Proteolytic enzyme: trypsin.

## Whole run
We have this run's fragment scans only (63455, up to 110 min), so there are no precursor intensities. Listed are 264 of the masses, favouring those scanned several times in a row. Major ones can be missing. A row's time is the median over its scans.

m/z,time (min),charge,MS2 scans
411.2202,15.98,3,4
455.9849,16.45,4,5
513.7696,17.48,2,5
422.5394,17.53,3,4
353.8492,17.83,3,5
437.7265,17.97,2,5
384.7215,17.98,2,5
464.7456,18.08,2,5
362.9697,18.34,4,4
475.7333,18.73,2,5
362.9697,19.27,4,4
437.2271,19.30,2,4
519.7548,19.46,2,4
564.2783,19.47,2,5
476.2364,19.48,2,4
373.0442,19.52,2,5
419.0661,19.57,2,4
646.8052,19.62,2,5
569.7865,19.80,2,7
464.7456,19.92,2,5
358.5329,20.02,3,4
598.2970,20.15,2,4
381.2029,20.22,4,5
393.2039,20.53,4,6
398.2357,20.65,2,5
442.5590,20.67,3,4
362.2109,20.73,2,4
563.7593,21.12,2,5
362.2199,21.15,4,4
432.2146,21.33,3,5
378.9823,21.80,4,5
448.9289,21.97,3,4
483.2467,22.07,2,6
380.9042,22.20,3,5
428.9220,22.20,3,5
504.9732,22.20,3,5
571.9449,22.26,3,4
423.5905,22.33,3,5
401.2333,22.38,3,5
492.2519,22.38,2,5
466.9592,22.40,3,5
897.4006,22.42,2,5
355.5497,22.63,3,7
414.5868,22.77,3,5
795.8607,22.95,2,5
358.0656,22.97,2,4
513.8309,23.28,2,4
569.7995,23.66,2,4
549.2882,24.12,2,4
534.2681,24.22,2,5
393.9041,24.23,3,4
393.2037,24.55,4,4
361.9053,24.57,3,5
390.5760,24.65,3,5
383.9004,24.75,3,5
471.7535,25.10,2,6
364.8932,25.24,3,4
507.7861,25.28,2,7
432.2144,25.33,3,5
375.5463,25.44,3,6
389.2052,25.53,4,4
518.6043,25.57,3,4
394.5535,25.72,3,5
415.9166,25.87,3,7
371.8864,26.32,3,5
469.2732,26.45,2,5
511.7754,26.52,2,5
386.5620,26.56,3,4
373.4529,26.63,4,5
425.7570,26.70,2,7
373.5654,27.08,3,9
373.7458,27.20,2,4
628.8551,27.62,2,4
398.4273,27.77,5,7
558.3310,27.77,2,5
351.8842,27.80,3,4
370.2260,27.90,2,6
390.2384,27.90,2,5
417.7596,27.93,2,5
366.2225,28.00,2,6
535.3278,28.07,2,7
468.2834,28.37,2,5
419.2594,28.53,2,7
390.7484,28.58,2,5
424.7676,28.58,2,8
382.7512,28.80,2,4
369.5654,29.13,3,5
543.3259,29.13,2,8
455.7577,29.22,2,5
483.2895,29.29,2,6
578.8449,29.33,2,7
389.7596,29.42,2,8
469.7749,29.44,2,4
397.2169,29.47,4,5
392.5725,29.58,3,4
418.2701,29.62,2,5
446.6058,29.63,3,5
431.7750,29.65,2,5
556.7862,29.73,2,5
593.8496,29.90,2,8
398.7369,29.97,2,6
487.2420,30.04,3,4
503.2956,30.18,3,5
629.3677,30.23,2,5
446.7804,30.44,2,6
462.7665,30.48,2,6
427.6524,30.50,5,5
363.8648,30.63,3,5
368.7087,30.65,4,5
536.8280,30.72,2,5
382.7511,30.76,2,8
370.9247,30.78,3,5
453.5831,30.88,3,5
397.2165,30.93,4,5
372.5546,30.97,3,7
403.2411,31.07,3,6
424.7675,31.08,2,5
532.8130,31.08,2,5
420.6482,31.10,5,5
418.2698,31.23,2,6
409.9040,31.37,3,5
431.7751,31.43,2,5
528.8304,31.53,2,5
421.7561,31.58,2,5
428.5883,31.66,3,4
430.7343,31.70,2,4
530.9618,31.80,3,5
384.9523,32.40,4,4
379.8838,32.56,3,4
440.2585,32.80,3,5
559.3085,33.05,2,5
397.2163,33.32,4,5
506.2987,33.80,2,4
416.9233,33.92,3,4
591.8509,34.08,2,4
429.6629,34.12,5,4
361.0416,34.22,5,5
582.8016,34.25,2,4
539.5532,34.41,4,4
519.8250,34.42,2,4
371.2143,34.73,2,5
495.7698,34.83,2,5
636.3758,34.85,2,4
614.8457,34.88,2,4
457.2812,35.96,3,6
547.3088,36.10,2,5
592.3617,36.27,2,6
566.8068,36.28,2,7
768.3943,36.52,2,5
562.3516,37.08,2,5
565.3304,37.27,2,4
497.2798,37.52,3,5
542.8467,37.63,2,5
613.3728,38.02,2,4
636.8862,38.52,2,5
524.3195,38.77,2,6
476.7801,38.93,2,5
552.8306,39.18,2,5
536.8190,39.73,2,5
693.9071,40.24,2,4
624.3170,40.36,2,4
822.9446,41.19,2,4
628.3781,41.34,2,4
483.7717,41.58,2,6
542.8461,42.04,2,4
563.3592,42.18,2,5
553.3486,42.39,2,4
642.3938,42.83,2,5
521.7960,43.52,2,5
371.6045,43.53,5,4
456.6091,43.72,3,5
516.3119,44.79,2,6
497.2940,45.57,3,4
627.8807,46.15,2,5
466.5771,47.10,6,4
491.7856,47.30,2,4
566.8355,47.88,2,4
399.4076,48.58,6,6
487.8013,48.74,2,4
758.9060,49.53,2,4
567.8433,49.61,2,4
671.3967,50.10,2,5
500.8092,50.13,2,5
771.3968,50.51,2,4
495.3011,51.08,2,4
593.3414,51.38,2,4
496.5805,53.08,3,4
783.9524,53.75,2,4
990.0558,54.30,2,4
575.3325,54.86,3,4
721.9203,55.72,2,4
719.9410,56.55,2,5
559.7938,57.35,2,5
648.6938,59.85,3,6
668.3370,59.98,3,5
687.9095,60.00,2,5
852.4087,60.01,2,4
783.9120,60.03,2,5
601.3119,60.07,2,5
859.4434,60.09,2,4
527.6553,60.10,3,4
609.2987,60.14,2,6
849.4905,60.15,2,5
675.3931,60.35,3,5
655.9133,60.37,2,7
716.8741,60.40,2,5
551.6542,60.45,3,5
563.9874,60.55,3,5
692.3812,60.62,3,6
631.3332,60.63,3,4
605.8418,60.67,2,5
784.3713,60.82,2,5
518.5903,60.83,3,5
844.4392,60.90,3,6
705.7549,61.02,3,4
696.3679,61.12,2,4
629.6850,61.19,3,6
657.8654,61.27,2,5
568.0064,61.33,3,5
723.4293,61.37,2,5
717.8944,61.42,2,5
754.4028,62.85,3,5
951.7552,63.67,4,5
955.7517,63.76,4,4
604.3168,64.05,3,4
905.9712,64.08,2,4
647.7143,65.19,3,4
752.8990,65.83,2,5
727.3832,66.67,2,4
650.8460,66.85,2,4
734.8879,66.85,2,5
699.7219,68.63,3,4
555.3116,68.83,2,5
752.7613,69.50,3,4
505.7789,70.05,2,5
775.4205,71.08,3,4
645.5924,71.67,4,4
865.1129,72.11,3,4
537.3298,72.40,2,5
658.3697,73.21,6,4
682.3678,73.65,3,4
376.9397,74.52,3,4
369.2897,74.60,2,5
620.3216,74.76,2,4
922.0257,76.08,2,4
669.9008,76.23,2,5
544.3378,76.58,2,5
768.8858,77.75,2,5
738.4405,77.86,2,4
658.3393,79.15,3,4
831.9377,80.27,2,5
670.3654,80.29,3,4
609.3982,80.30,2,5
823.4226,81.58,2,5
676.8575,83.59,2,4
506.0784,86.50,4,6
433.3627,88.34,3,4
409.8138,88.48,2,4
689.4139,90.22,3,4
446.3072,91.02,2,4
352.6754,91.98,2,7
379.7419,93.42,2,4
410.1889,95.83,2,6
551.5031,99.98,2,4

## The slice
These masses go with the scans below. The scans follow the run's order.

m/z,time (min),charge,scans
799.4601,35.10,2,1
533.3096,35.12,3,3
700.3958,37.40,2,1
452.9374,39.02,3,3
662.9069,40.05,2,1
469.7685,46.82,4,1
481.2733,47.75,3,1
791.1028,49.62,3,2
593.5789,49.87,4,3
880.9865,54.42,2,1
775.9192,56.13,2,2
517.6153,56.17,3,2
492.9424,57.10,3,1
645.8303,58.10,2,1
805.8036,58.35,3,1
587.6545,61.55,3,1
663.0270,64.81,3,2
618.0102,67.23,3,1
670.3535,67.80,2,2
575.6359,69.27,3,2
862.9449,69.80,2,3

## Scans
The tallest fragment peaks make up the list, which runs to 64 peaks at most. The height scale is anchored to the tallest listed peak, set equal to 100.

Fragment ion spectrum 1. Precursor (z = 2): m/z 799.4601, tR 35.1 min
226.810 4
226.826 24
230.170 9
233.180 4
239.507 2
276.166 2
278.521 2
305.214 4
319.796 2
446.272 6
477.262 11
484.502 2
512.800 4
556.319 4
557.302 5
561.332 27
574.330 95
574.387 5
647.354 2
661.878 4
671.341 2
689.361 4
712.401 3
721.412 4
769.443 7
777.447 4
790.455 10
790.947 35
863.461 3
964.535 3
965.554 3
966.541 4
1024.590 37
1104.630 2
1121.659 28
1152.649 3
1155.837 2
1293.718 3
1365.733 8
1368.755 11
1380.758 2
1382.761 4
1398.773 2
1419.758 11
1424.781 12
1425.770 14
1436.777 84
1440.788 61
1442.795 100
Sequence: (+304.21)-GDK(+304.21)DQGLTR, probability 0.99
Identified fragments: 276.166: y2, 305.214: whole tag, 446.272: y4, 477.262: b2, 512.800: b4²⁺, 556.319: y5-H2O, 557.302: y5-NH3, 561.332: y7²⁺, 574.330: y5, 661.878: b7²⁺, 671.341: y6-H2O, 689.361: y6, 712.401: b8²⁺, 790.455: prec-H2O²⁺, 790.947: prec-NH3²⁺, 1024.590: b4, 1104.630: y7-NH3, 1121.659: y7, 1152.649: b5

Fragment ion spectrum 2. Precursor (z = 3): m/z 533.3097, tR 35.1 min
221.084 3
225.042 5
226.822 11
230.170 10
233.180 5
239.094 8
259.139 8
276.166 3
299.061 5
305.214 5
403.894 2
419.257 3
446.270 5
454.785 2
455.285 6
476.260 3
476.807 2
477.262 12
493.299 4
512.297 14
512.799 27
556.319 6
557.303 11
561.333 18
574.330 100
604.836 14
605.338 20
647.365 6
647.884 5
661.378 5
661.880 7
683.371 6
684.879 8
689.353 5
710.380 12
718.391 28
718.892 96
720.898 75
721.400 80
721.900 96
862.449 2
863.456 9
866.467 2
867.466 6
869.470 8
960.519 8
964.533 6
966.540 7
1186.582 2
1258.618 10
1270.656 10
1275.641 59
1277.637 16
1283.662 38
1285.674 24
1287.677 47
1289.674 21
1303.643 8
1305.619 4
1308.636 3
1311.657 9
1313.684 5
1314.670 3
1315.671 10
Same neutral mass as scan 1, at another charge and at about the same time. Recurring here: scan 1's b2, b4²⁺, b7²⁺, y2, y4, y5, y6 and y7²⁺.
Sequence: (+304.21)-GDK(+304.21)DQGLTR, probability 0.99
Identified fragments: 259.139: y2-NH3, 276.166: y2, 305.214: whole tag, 446.270: y4, 455.285: b3²⁺, 477.262: b2, 512.799: b4²⁺, 556.319: y5-H2O, 557.303: y5-NH3, 561.333: y7²⁺, 574.330: y5, 605.338: b6²⁺, 661.880: b7²⁺, 689.353: y6

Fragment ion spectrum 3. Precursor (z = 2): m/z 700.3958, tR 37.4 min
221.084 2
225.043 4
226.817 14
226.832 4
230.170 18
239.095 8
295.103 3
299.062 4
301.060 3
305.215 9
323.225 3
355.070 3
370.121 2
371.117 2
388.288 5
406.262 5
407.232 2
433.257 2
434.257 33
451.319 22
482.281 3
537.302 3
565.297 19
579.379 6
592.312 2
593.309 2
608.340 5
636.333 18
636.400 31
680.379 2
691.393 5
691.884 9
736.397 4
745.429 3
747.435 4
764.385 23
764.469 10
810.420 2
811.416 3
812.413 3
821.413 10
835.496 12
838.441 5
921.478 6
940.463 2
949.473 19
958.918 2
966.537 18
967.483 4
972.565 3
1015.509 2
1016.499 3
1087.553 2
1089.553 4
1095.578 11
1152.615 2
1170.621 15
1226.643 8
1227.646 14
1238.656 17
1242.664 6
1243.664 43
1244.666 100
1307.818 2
Sequence: (+304.21)-EMAQGQK(+304.21), probability 0.99
Identified fragments: 305.215: whole tag, 406.262: a1, 434.257: b1, 451.319: y1, 537.302: a2, 565.297: b2, 579.379: y2, 608.340: a3, 636.333: b3, 636.400: y3, 691.393: prec-H2O²⁺, 691.884: prec-NH3²⁺, 736.397: a4, 747.435: y4-NH3, 764.385: b4, 821.413: b5, 835.496: y5, 921.478: a6, 949.473: b6, 966.537: y6

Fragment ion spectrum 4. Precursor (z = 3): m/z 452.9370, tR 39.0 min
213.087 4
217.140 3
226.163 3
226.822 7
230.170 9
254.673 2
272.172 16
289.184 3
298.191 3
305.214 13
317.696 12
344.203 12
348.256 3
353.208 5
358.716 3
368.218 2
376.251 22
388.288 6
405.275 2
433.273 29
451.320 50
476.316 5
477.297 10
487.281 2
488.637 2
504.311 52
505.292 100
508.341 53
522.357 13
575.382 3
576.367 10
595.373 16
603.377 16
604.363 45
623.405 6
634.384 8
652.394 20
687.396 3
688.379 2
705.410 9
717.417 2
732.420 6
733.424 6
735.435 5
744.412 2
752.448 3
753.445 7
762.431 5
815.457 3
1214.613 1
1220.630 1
Sequence: (+304.21)-AEVTGSGK(+304.21), probability 0.99
Identified fragments: 226.163: y1²⁺, 254.673: y2²⁺, 289.184: y3-H2O²⁺, 298.191: y3²⁺, 305.214: whole tag, 317.696: y4-H2O²⁺, 348.256: a1, 368.218: y5-H2O²⁺, 376.251: b1, 451.320: y1, 477.297: a2, 487.281: b2-H2O, 505.292: b2, 508.341: y2, 576.367: a3, 595.373: y3, 604.363: b3, 634.384: y4-H2O, 652.394: y4, 687.396: b4-H2O, 705.410: b4, 735.435: y5-H2O, 753.445: y5, 762.431: b5

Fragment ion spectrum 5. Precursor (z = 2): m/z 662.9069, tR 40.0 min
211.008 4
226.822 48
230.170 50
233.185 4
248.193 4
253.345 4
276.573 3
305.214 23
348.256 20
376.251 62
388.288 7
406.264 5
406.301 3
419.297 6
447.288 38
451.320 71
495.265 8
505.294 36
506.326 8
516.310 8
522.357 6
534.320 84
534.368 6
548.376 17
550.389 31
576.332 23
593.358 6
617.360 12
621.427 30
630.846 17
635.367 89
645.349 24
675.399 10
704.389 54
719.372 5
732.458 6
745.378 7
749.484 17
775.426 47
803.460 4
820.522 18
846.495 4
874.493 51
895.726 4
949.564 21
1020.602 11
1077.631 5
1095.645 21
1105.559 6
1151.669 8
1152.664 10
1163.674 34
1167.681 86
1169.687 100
Sequence: (+304.21)-AEAQAVK(+304.21), probability 0.99
Identified fragments: 305.214: whole tag, 348.256: a1, 376.251: b1, 451.320: y1, 505.294: b2, 550.389: y2, 576.332: b3, 621.427: y3, 704.389: b4, 732.458: y4-NH3, 749.484: y4, 775.426: b5, 820.522: y5, 846.495: a6, 874.493: b6, 949.564: y6

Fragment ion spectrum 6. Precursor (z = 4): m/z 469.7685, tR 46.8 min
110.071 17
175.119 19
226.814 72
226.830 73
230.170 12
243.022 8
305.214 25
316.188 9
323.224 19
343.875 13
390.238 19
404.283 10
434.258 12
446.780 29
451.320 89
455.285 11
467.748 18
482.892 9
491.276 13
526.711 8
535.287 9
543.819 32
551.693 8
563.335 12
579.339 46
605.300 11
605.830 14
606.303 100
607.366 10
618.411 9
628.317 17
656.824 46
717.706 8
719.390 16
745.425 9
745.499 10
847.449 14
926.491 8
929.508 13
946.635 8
Sequence: (+304.21)-EGDIAGHLK(+304.21)GDR, probability 0.99
Identified fragments: 110.071: imm. H, 175.119: y1, 305.214: whole tag, 343.875: y6³⁺, 390.238: y4²⁺, 434.258: b1, 446.780: y5²⁺, 491.276: b2, 543.819: y7²⁺, 579.339: y8²⁺, 606.303: b3, 719.390: b4, 847.449: b6

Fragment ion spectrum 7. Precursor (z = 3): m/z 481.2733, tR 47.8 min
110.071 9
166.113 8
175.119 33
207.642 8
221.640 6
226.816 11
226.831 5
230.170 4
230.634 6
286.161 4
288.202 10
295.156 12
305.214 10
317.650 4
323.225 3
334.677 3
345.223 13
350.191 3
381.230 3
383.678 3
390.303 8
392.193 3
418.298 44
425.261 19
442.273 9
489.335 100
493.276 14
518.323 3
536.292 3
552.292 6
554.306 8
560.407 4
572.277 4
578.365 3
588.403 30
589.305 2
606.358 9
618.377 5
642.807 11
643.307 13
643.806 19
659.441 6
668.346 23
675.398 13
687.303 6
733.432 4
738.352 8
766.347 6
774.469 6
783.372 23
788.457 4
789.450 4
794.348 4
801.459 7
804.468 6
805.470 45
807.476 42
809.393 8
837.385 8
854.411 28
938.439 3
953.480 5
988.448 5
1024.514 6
Sequence: (+304.21)-LAVADNEHLR, probability 0.99
Identified fragments: 110.071: imm. H, 175.119: y1, 288.202: y2, 305.214: whole tag, 334.677: y5²⁺, 383.678: y6-NH3²⁺, 390.303: a1, 392.193: y6²⁺, 418.298: b1, 425.261: y3, 489.335: b2, 536.292: y4-H2O, 554.306: y4, 560.407: a3, 588.403: b3, 659.441: b4, 668.346: y5, 766.347: y6-NH3, 774.469: b5, 783.372: y6, 837.385: y7-NH3, 854.411: y7, 953.480: y8, 1024.514: y9

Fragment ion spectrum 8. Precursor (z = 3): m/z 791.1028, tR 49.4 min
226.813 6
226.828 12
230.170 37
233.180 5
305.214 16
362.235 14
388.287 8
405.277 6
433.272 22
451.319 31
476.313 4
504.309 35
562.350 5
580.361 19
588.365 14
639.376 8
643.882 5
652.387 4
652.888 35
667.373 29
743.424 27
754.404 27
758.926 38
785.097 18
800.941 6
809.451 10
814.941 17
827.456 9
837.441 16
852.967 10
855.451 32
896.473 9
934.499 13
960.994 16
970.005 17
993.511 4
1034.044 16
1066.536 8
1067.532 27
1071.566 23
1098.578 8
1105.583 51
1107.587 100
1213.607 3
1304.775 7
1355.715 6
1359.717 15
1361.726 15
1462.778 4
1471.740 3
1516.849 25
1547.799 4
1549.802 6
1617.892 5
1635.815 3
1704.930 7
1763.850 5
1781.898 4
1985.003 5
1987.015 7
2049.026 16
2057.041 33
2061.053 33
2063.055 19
Sequence: (+304.21)-GAAYSTPDEK(+304.21)YEK(+304.21), probability 0.99
Identified fragments: 305.214: whole tag, 362.235: b1, 405.277: a2, 433.272: b2, 451.319: y1, 476.313: a3, 504.309: b3, 562.350: y2-H2O, 580.361: y2, 588.365: y4²⁺, 639.376: a4, 643.882: y5-H2O²⁺, 652.888: y5²⁺, 667.373: b4, 743.424: y3, 754.404: b5, 758.926: y7²⁺, 785.097: prec-H2O³⁺, 800.941: y8-NH3²⁺, 809.451: y8²⁺, 814.941: b10²⁺, 827.456: a6, 837.441: b6-H2O, 852.967: y9²⁺, 855.451: b6, 896.473: b11²⁺, 934.499: y10²⁺, 960.994: b12²⁺, 1066.536: PDEK(+304.21)YE internal, 1067.532: b8, 1304.775: y5, 1516.849: y7, 1617.892: y8, 1704.930: y9

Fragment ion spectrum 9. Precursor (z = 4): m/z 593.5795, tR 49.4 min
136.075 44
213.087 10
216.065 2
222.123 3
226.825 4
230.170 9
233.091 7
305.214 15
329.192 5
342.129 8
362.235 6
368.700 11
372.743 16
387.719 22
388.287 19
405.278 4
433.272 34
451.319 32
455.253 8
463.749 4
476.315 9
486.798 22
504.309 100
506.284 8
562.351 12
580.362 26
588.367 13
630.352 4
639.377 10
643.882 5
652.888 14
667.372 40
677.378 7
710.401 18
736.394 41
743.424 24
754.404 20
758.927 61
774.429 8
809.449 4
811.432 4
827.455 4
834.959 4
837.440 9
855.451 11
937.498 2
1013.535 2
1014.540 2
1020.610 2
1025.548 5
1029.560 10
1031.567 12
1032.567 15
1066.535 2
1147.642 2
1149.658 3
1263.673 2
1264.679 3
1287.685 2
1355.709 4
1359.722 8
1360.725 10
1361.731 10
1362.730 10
Same neutral mass as scan 8, at another charge and at about the same time. The peaks in common include scan 8's b6, y1, y2, y3, y4²⁺, y5²⁺, y7²⁺ and y8²⁺.
Sequence: (+304.21)-GAAYSTPDEK(+304.21)YEK(+304.21), probability 0.99
Identified fragments: 136.075: imm. Y, 213.087: PD internal, 305.214: whole tag, 342.129: PDE internal, 362.235: b1, 405.278: a2, 433.272: b2, 451.319: y1, 476.315: a3, 504.309: b3, 506.284: y7³⁺, 562.351: y2-H2O, 580.362: y2, 588.367: y4²⁺, 639.377: a4, 643.882: y5-H2O²⁺, 652.888: y5²⁺, 667.372: b4, 677.378: DEK(+304.21) internal, 710.401: y6²⁺, 736.394: b5-H2O, 743.424: y3, 754.404: b5, 758.927: y7²⁺, 774.429: PDEK(+304.21) internal, 809.449: y8²⁺, 827.455: a6, 837.440: b6-H2O, 855.451: b6, 937.498: PDEK(+304.21)Y internal, 1066.535: PDEK(+304.21)YE internal

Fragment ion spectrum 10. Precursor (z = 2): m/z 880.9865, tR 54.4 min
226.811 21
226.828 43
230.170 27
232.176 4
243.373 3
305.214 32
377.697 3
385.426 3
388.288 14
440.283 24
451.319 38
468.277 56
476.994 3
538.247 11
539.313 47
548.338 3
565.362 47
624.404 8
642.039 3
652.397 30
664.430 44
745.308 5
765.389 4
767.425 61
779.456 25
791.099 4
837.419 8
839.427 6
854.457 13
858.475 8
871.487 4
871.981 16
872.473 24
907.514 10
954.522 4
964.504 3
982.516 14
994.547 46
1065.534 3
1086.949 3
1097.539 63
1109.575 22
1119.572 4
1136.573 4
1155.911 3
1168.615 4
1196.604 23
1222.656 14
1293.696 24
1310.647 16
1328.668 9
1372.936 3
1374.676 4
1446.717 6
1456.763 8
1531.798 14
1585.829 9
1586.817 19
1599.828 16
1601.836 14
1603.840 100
Sequence: (+304.21)-YALDSQDVNK(+304.21), probability 0.99
Identified fragments: 305.214: whole tag, 440.283: a1, 451.319: y1, 468.277: b1, 539.313: b2, 548.338: y2-NH3, 565.362: y2, 624.404: a3, 652.397: b3, 664.430: y3, 767.425: b4, 779.456: y4, 854.457: b5, 871.981: prec-H2O²⁺, 872.473: prec-NH3²⁺, 907.514: y5, 954.522: a6, 964.504: b6-H2O, 982.516: b6, 994.547: y6, 1097.539: b7, 1109.575: y7, 1168.615: a8, 1196.604: b8, 1222.656: y8, 1293.696: y9, 1310.647: b9

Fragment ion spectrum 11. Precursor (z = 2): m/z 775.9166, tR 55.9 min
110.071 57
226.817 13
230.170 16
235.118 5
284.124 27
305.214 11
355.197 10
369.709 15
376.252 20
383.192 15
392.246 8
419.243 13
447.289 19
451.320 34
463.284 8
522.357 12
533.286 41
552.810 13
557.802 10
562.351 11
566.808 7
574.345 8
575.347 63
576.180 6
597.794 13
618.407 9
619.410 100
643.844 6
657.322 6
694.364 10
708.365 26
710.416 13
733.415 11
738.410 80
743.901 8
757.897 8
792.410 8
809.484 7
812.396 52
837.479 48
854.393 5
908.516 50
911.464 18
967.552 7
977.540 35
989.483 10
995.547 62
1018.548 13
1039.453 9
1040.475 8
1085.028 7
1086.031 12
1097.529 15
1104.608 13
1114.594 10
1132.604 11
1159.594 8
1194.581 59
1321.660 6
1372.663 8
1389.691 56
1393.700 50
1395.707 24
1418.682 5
Sequence: (+304.21)-SAVGNIGDMQVR, probability 0.90
Identified fragments: 305.214: whole tag, 392.246: b1, 463.284: b2, 533.286: y4, 562.351: b3, 733.415: b5, 989.483: y9, 1018.548: b8, 1159.594: y11

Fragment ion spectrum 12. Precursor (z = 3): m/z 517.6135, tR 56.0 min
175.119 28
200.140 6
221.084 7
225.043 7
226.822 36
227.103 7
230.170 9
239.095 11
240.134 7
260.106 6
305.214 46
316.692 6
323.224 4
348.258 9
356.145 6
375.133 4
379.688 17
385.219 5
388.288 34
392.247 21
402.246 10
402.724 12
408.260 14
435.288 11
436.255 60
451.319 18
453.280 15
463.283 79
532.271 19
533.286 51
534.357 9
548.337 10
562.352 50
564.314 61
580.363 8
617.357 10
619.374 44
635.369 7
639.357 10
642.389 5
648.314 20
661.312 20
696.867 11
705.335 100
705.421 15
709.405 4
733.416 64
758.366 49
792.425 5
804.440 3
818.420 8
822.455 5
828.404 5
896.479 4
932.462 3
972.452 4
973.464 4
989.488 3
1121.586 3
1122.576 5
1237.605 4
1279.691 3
Same neutral mass as scan 11, at another charge and at about the same time. The peaks in common include that scan's b1, b2, b3, b5, y4 and y9.
Sequence: (+304.21)-SAVGNIGDMQVR, probability 0.99
Identified fragments: 175.119: y1, 260.106: MQ internal, 305.214: whole tag, 375.133: DMQ internal, 385.219: y3-NH3, 392.247: b1, 402.246: y3, 435.288: a2, 463.283: b2, 533.286: y4, 534.357: a3, 562.352: b3, 619.374: b4, 648.314: y5, 705.335: y6, 705.421: a5, 733.416: b5, 818.420: y7, 932.462: y8, 972.452: y9-NH3, 973.464: y9-NH3 M+1, 989.488: y9

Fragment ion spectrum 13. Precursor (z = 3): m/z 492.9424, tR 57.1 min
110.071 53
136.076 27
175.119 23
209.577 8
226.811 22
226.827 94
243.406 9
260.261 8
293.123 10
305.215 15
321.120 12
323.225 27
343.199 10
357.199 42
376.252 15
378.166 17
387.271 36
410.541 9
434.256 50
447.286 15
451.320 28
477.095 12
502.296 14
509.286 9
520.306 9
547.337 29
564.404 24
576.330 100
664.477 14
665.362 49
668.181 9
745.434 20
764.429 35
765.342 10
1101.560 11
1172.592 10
Sequence: (+304.21)-AAEHVYN(+0.98)VLR, probability 0.99
Identified fragments: 110.071: imm. H, 136.076: imm. Y, 175.119: y1, 305.215: whole tag, 357.199: b4²⁺, 376.252: b1, 378.166: VYN(+0.98) internal, 387.271: y3, 447.286: b2, 502.296: y4, 576.330: b3, 665.362: y5, 764.429: y6, 1101.560: y9, 1172.592: b8-NH3

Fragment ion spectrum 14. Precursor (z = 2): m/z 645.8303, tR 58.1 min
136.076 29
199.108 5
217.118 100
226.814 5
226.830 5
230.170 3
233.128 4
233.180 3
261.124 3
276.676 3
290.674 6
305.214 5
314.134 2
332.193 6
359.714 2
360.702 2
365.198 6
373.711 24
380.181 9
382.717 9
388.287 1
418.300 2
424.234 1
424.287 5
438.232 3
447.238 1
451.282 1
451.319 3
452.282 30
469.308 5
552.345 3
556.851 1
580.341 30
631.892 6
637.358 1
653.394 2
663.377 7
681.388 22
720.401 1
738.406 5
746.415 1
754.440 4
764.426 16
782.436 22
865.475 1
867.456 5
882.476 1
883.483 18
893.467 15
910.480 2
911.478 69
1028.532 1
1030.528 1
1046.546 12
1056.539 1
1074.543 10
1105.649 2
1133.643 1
Sequence: (+304.21)-FQTTEYPT, probability 0.99
Identified fragments: 136.076: imm. Y, 199.108: y2-H2O, 217.118: y2, 233.128: YP-CO internal, 261.124: YP internal, 305.214: whole tag, 380.181: y3, 424.287: a1, 452.282: b1, 552.345: a2, 580.341: b2, 653.394: a3, 663.377: b3-H2O, 681.388: b3, 754.440: a4, 764.426: b4-H2O, 782.436: b4, 883.483: a5, 893.467: b5-H2O, 911.478: b5, 1046.546: a6, 1056.539: b6-H2O, 1074.543: b6

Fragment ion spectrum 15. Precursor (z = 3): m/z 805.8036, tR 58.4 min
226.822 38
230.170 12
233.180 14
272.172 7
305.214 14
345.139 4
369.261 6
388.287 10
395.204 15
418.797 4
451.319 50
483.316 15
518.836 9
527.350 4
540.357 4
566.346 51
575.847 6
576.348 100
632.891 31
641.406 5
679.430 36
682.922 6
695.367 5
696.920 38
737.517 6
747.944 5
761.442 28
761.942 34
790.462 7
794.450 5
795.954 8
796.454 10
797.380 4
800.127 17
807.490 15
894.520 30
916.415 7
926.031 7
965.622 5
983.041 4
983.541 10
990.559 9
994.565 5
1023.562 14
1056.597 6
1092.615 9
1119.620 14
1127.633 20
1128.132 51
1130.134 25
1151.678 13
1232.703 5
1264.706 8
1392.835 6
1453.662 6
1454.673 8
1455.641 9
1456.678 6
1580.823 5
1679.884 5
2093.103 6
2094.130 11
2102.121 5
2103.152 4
Sequence: (+304.21)-K(+304.21)VEADIQESQLDK(+304.21), probability 0.99
Identified fragments: 305.214: whole tag, 345.139: QES internal, 369.261: b1²⁺, 418.797: b2²⁺, 451.319: y1, 483.316: b3²⁺, 518.836: b4²⁺, 566.346: y2, 576.348: b5²⁺, 632.891: b6²⁺, 679.430: y3, 696.920: b7²⁺, 737.517: b1, 761.442: b8²⁺, 761.942: b8²⁺ M+1, 790.462: y4-NH3, 795.954: b9-H2O²⁺, 796.454: b9-H2O²⁺ M+1, 800.127: prec-NH3³⁺, 807.490: y4, 894.520: y5, 965.622: b3, 983.041: b12²⁺, 1023.562: y6, 1264.706: y8, 1392.835: b7

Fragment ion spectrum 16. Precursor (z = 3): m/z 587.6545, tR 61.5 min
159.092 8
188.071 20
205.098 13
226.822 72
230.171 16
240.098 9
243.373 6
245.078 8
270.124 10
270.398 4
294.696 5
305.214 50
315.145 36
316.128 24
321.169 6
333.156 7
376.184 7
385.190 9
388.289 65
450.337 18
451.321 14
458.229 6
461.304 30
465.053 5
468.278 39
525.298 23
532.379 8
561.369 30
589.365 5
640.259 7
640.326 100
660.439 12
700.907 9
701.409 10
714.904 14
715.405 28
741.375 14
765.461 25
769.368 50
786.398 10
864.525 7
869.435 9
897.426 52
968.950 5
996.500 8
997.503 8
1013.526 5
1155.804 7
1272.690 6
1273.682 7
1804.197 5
Sequence: (+304.21)-YGDEQVK(+304.21)QW, probability 0.99
Identified fragments: 159.092: imm. W, 205.098: y1, 305.214: whole tag, 315.145: y2-H2O, 316.128: y2-NH3, 333.156: y2, 468.278: b1, 525.298: b2, 640.326: b3, 660.439: QVK(+304.21) internal, 714.904: b7²⁺, 741.375: a4, 765.461: y3, 769.368: b4, 864.525: y4, 869.435: a5, 897.426: b5, 996.500: b6, 997.503: b6 M+1

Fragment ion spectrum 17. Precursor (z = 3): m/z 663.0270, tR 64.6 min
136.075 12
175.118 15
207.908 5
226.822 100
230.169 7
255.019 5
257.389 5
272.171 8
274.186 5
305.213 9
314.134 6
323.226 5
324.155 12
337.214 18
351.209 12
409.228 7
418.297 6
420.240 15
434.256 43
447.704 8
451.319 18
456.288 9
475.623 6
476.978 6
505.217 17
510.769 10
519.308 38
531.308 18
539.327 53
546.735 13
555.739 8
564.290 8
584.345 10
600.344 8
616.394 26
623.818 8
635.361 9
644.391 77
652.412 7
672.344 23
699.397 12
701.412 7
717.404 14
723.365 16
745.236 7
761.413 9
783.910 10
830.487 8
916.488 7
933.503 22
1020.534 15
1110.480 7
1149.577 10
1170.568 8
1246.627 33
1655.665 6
Sequence: (+304.21)-EPLPPESPLWQHPR, probability 0.99
Identified fragments: 175.118: y1, 272.171: y2, 305.213: whole tag, 314.134: PES internal, 324.155: PPE internal, 409.228: y3, 434.256: b1, 510.769: y8²⁺, 531.308: b2, 616.394: a3, 623.818: y10²⁺, 644.391: b3, 672.344: y11²⁺, 723.365: y5, 933.503: y7, 1020.534: y8, 1149.577: y9, 1246.627: y10

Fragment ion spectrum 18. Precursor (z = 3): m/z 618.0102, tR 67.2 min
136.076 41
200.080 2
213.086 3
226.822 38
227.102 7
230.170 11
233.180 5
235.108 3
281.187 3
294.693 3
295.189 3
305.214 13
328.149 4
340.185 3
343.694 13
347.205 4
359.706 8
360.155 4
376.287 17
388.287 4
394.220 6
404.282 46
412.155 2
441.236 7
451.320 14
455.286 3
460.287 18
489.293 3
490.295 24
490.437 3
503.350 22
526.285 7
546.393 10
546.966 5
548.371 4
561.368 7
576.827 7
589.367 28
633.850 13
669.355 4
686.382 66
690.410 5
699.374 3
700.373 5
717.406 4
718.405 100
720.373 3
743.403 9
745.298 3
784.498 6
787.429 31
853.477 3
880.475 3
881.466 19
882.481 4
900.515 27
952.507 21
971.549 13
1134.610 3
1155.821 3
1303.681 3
Sequence: (+304.21)-AGGVEYAITPEIATR, probability 0.99
Identified fragments: 136.076: imm. Y, 227.102: PE internal, 235.108: YA internal, 305.214: whole tag, 328.149: TPE internal, 340.185: PEI internal, 343.694: y6²⁺, 347.205: y3, 394.220: y7²⁺, 441.236: ITPE internal, 460.287: y4, 490.295: b3, 561.368: a4, 589.367: b4, 669.355: y6-NH3, 686.382: y6, 690.410: a5, 718.405: b5, 787.429: y7, 853.477: a6, 881.466: b6, 900.515: y8, 952.507: b7, 971.549: y9, 1134.610: y10

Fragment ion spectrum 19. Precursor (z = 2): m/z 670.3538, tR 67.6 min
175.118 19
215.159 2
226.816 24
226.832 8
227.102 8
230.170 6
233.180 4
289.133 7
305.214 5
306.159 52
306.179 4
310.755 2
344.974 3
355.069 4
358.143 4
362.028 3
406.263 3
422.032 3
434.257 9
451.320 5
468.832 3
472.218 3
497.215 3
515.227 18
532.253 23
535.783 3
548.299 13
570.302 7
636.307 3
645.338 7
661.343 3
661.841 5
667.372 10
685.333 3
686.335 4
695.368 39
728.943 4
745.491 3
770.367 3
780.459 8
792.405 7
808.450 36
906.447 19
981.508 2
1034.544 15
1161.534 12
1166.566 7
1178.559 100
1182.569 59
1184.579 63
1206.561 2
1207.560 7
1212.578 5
Sequence: (+304.21)-ENFLPEMR, probability 0.99
Identified fragments: 175.118: y1, 227.102: PE internal, 289.133: y2-NH3, 305.214: whole tag, 306.159: y2, 358.143: PEM internal, 406.263: a1, 434.257: b1, 515.227: y4-NH3, 532.253: y4, 548.299: b2, 645.338: y5, 661.343: prec-H2O²⁺, 661.841: prec-NH3²⁺, 667.372: a3, 695.368: b3, 780.459: a4, 792.405: y6, 808.450: b4, 906.447: y7, 1034.544: b6

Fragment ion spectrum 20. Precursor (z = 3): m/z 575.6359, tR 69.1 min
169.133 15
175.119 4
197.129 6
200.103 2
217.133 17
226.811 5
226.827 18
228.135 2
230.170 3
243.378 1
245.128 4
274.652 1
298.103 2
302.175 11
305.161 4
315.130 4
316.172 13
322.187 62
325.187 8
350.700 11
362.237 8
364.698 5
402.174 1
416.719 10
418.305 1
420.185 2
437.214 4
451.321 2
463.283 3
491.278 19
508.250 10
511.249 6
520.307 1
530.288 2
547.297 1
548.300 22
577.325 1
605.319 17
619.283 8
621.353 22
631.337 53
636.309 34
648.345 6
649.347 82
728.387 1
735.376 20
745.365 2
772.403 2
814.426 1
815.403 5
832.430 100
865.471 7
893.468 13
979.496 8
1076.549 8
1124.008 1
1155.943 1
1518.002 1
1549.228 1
Sequence: (+304.21)-GEGTPFPVQADFR, probability 0.99
Identified fragments: 169.133: PV-CO internal, 175.119: y1, 197.129: PV internal, 200.103: QA internal, 217.133: PF-CO internal, 228.135: VQ internal, 245.128: PF internal, 305.161: y2-NH3, 315.130: QAD internal, 322.187: y2, 325.187: PVQ internal, 362.237: b1, 416.719: y7²⁺, 420.185: y3-NH3, 437.214: y3, 463.283: a2, 491.278: b2, 508.250: y4, 511.249: PVQAD internal, 520.307: a3, 530.288: b3-H2O, 548.300: b3, 619.283: y5-NH3, 621.353: a4, 631.337: b4-H2O, 636.309: y5, 649.347: b4, 728.387: b5-H2O, 735.376: y6, 814.426: y7-H2O, 815.403: y7-NH3, 832.430: y7, 865.471: a6, 893.468: b6, 979.496: y8, 1076.549: y9

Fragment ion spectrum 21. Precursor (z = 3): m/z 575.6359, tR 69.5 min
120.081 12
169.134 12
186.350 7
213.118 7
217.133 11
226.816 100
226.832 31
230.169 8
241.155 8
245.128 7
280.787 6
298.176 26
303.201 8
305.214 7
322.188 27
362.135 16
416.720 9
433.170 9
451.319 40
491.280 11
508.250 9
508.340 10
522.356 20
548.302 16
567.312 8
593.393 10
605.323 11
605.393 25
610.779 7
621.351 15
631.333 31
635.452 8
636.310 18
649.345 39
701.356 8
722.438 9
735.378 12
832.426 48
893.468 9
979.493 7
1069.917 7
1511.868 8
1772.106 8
The same precursor as scan 20 and at about the same time. Shared peaks include that scan's b6, y2, y4, y5, y6, y7, y7²⁺ and y8.
Sequence: (+304.21)-GEGTPFPVQADFR, probability 0.99
Identified fragments: 120.081: imm. F, 305.214: whole tag, 322.188: y2, 416.720: y7²⁺, 491.280: b2, 508.250: y4, 548.302: b3, 621.351: a4, 631.333: b4-H2O, 636.310: y5, 649.345: b4, 735.378: y6, 832.426: y7, 893.468: b6, 979.493: y8

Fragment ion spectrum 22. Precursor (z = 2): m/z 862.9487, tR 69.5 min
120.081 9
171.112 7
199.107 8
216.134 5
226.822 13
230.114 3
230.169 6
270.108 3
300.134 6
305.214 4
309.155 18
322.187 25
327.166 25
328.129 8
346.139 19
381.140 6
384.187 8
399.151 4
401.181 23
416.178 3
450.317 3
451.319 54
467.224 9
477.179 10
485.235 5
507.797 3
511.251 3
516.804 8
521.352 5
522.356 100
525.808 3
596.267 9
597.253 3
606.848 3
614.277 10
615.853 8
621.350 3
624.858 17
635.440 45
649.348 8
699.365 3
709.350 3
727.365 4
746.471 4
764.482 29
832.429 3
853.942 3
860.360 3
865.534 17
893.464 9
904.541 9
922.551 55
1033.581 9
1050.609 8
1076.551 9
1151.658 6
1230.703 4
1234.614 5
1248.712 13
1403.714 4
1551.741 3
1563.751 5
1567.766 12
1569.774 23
The same neutral mass as scan 20, in a different charge state and at about the same time. Shared peaks include scan 20's b4, b6, y2, y7 and y9.
Sequence: (+304.21)-GEGTPFPVQADFR, probability 0.90
Identified fragments: 120.081: imm. F, 305.214: whole tag, 322.187: y2, 621.350: a4, 649.348: b4, 832.429: y7, 853.942: prec-H2O²⁺, 893.464: b6, 1076.551: y9, 1234.614: y11, 1403.714: b11

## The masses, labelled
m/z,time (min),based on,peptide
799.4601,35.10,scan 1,(+304.21)-GDK(+304.21)DQGLTR
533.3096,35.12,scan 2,(+304.21)-GDK(+304.21)DQGLTR
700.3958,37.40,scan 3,(+304.21)-EMAQGQK(+304.21)
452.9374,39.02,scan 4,(+304.21)-AEVTGSGK(+304.21)
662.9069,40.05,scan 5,(+304.21)-AEAQAVK(+304.21)
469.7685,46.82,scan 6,(+304.21)-EGDIAGHLK(+304.21)GDR
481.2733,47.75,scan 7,(+304.21)-LAVADNEHLR
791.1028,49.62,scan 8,(+304.21)-GAAYSTPDEK(+304.21)YEK(+304.21)
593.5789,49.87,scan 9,(+304.21)-GAAYSTPDEK(+304.21)YEK(+304.21)
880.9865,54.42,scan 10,(+304.21)-YALDSQDVNK(+304.21)
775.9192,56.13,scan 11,(+304.21)-SAVGNIGDMQVR
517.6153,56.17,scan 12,(+304.21)-SAVGNIGDMQVR
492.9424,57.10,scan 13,(+304.21)-AAEHVYN(+0.98)VLR
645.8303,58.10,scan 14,(+304.21)-FQTTEYPT
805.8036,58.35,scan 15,(+304.21)-K(+304.21)VEADIQESQLDK(+304.21)
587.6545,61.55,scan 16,(+304.21)-YGDEQVK(+304.21)QW
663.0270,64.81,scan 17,(+304.21)-EPLPPESPLWQHPR
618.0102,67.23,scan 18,(+304.21)-AGGVEYAITPEIATR
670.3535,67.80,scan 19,(+304.21)-ENFLPEMR
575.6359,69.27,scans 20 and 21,(+304.21)-GEGTPFPVQADFR
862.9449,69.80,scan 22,(+304.21)-GEGTPFPVQADFR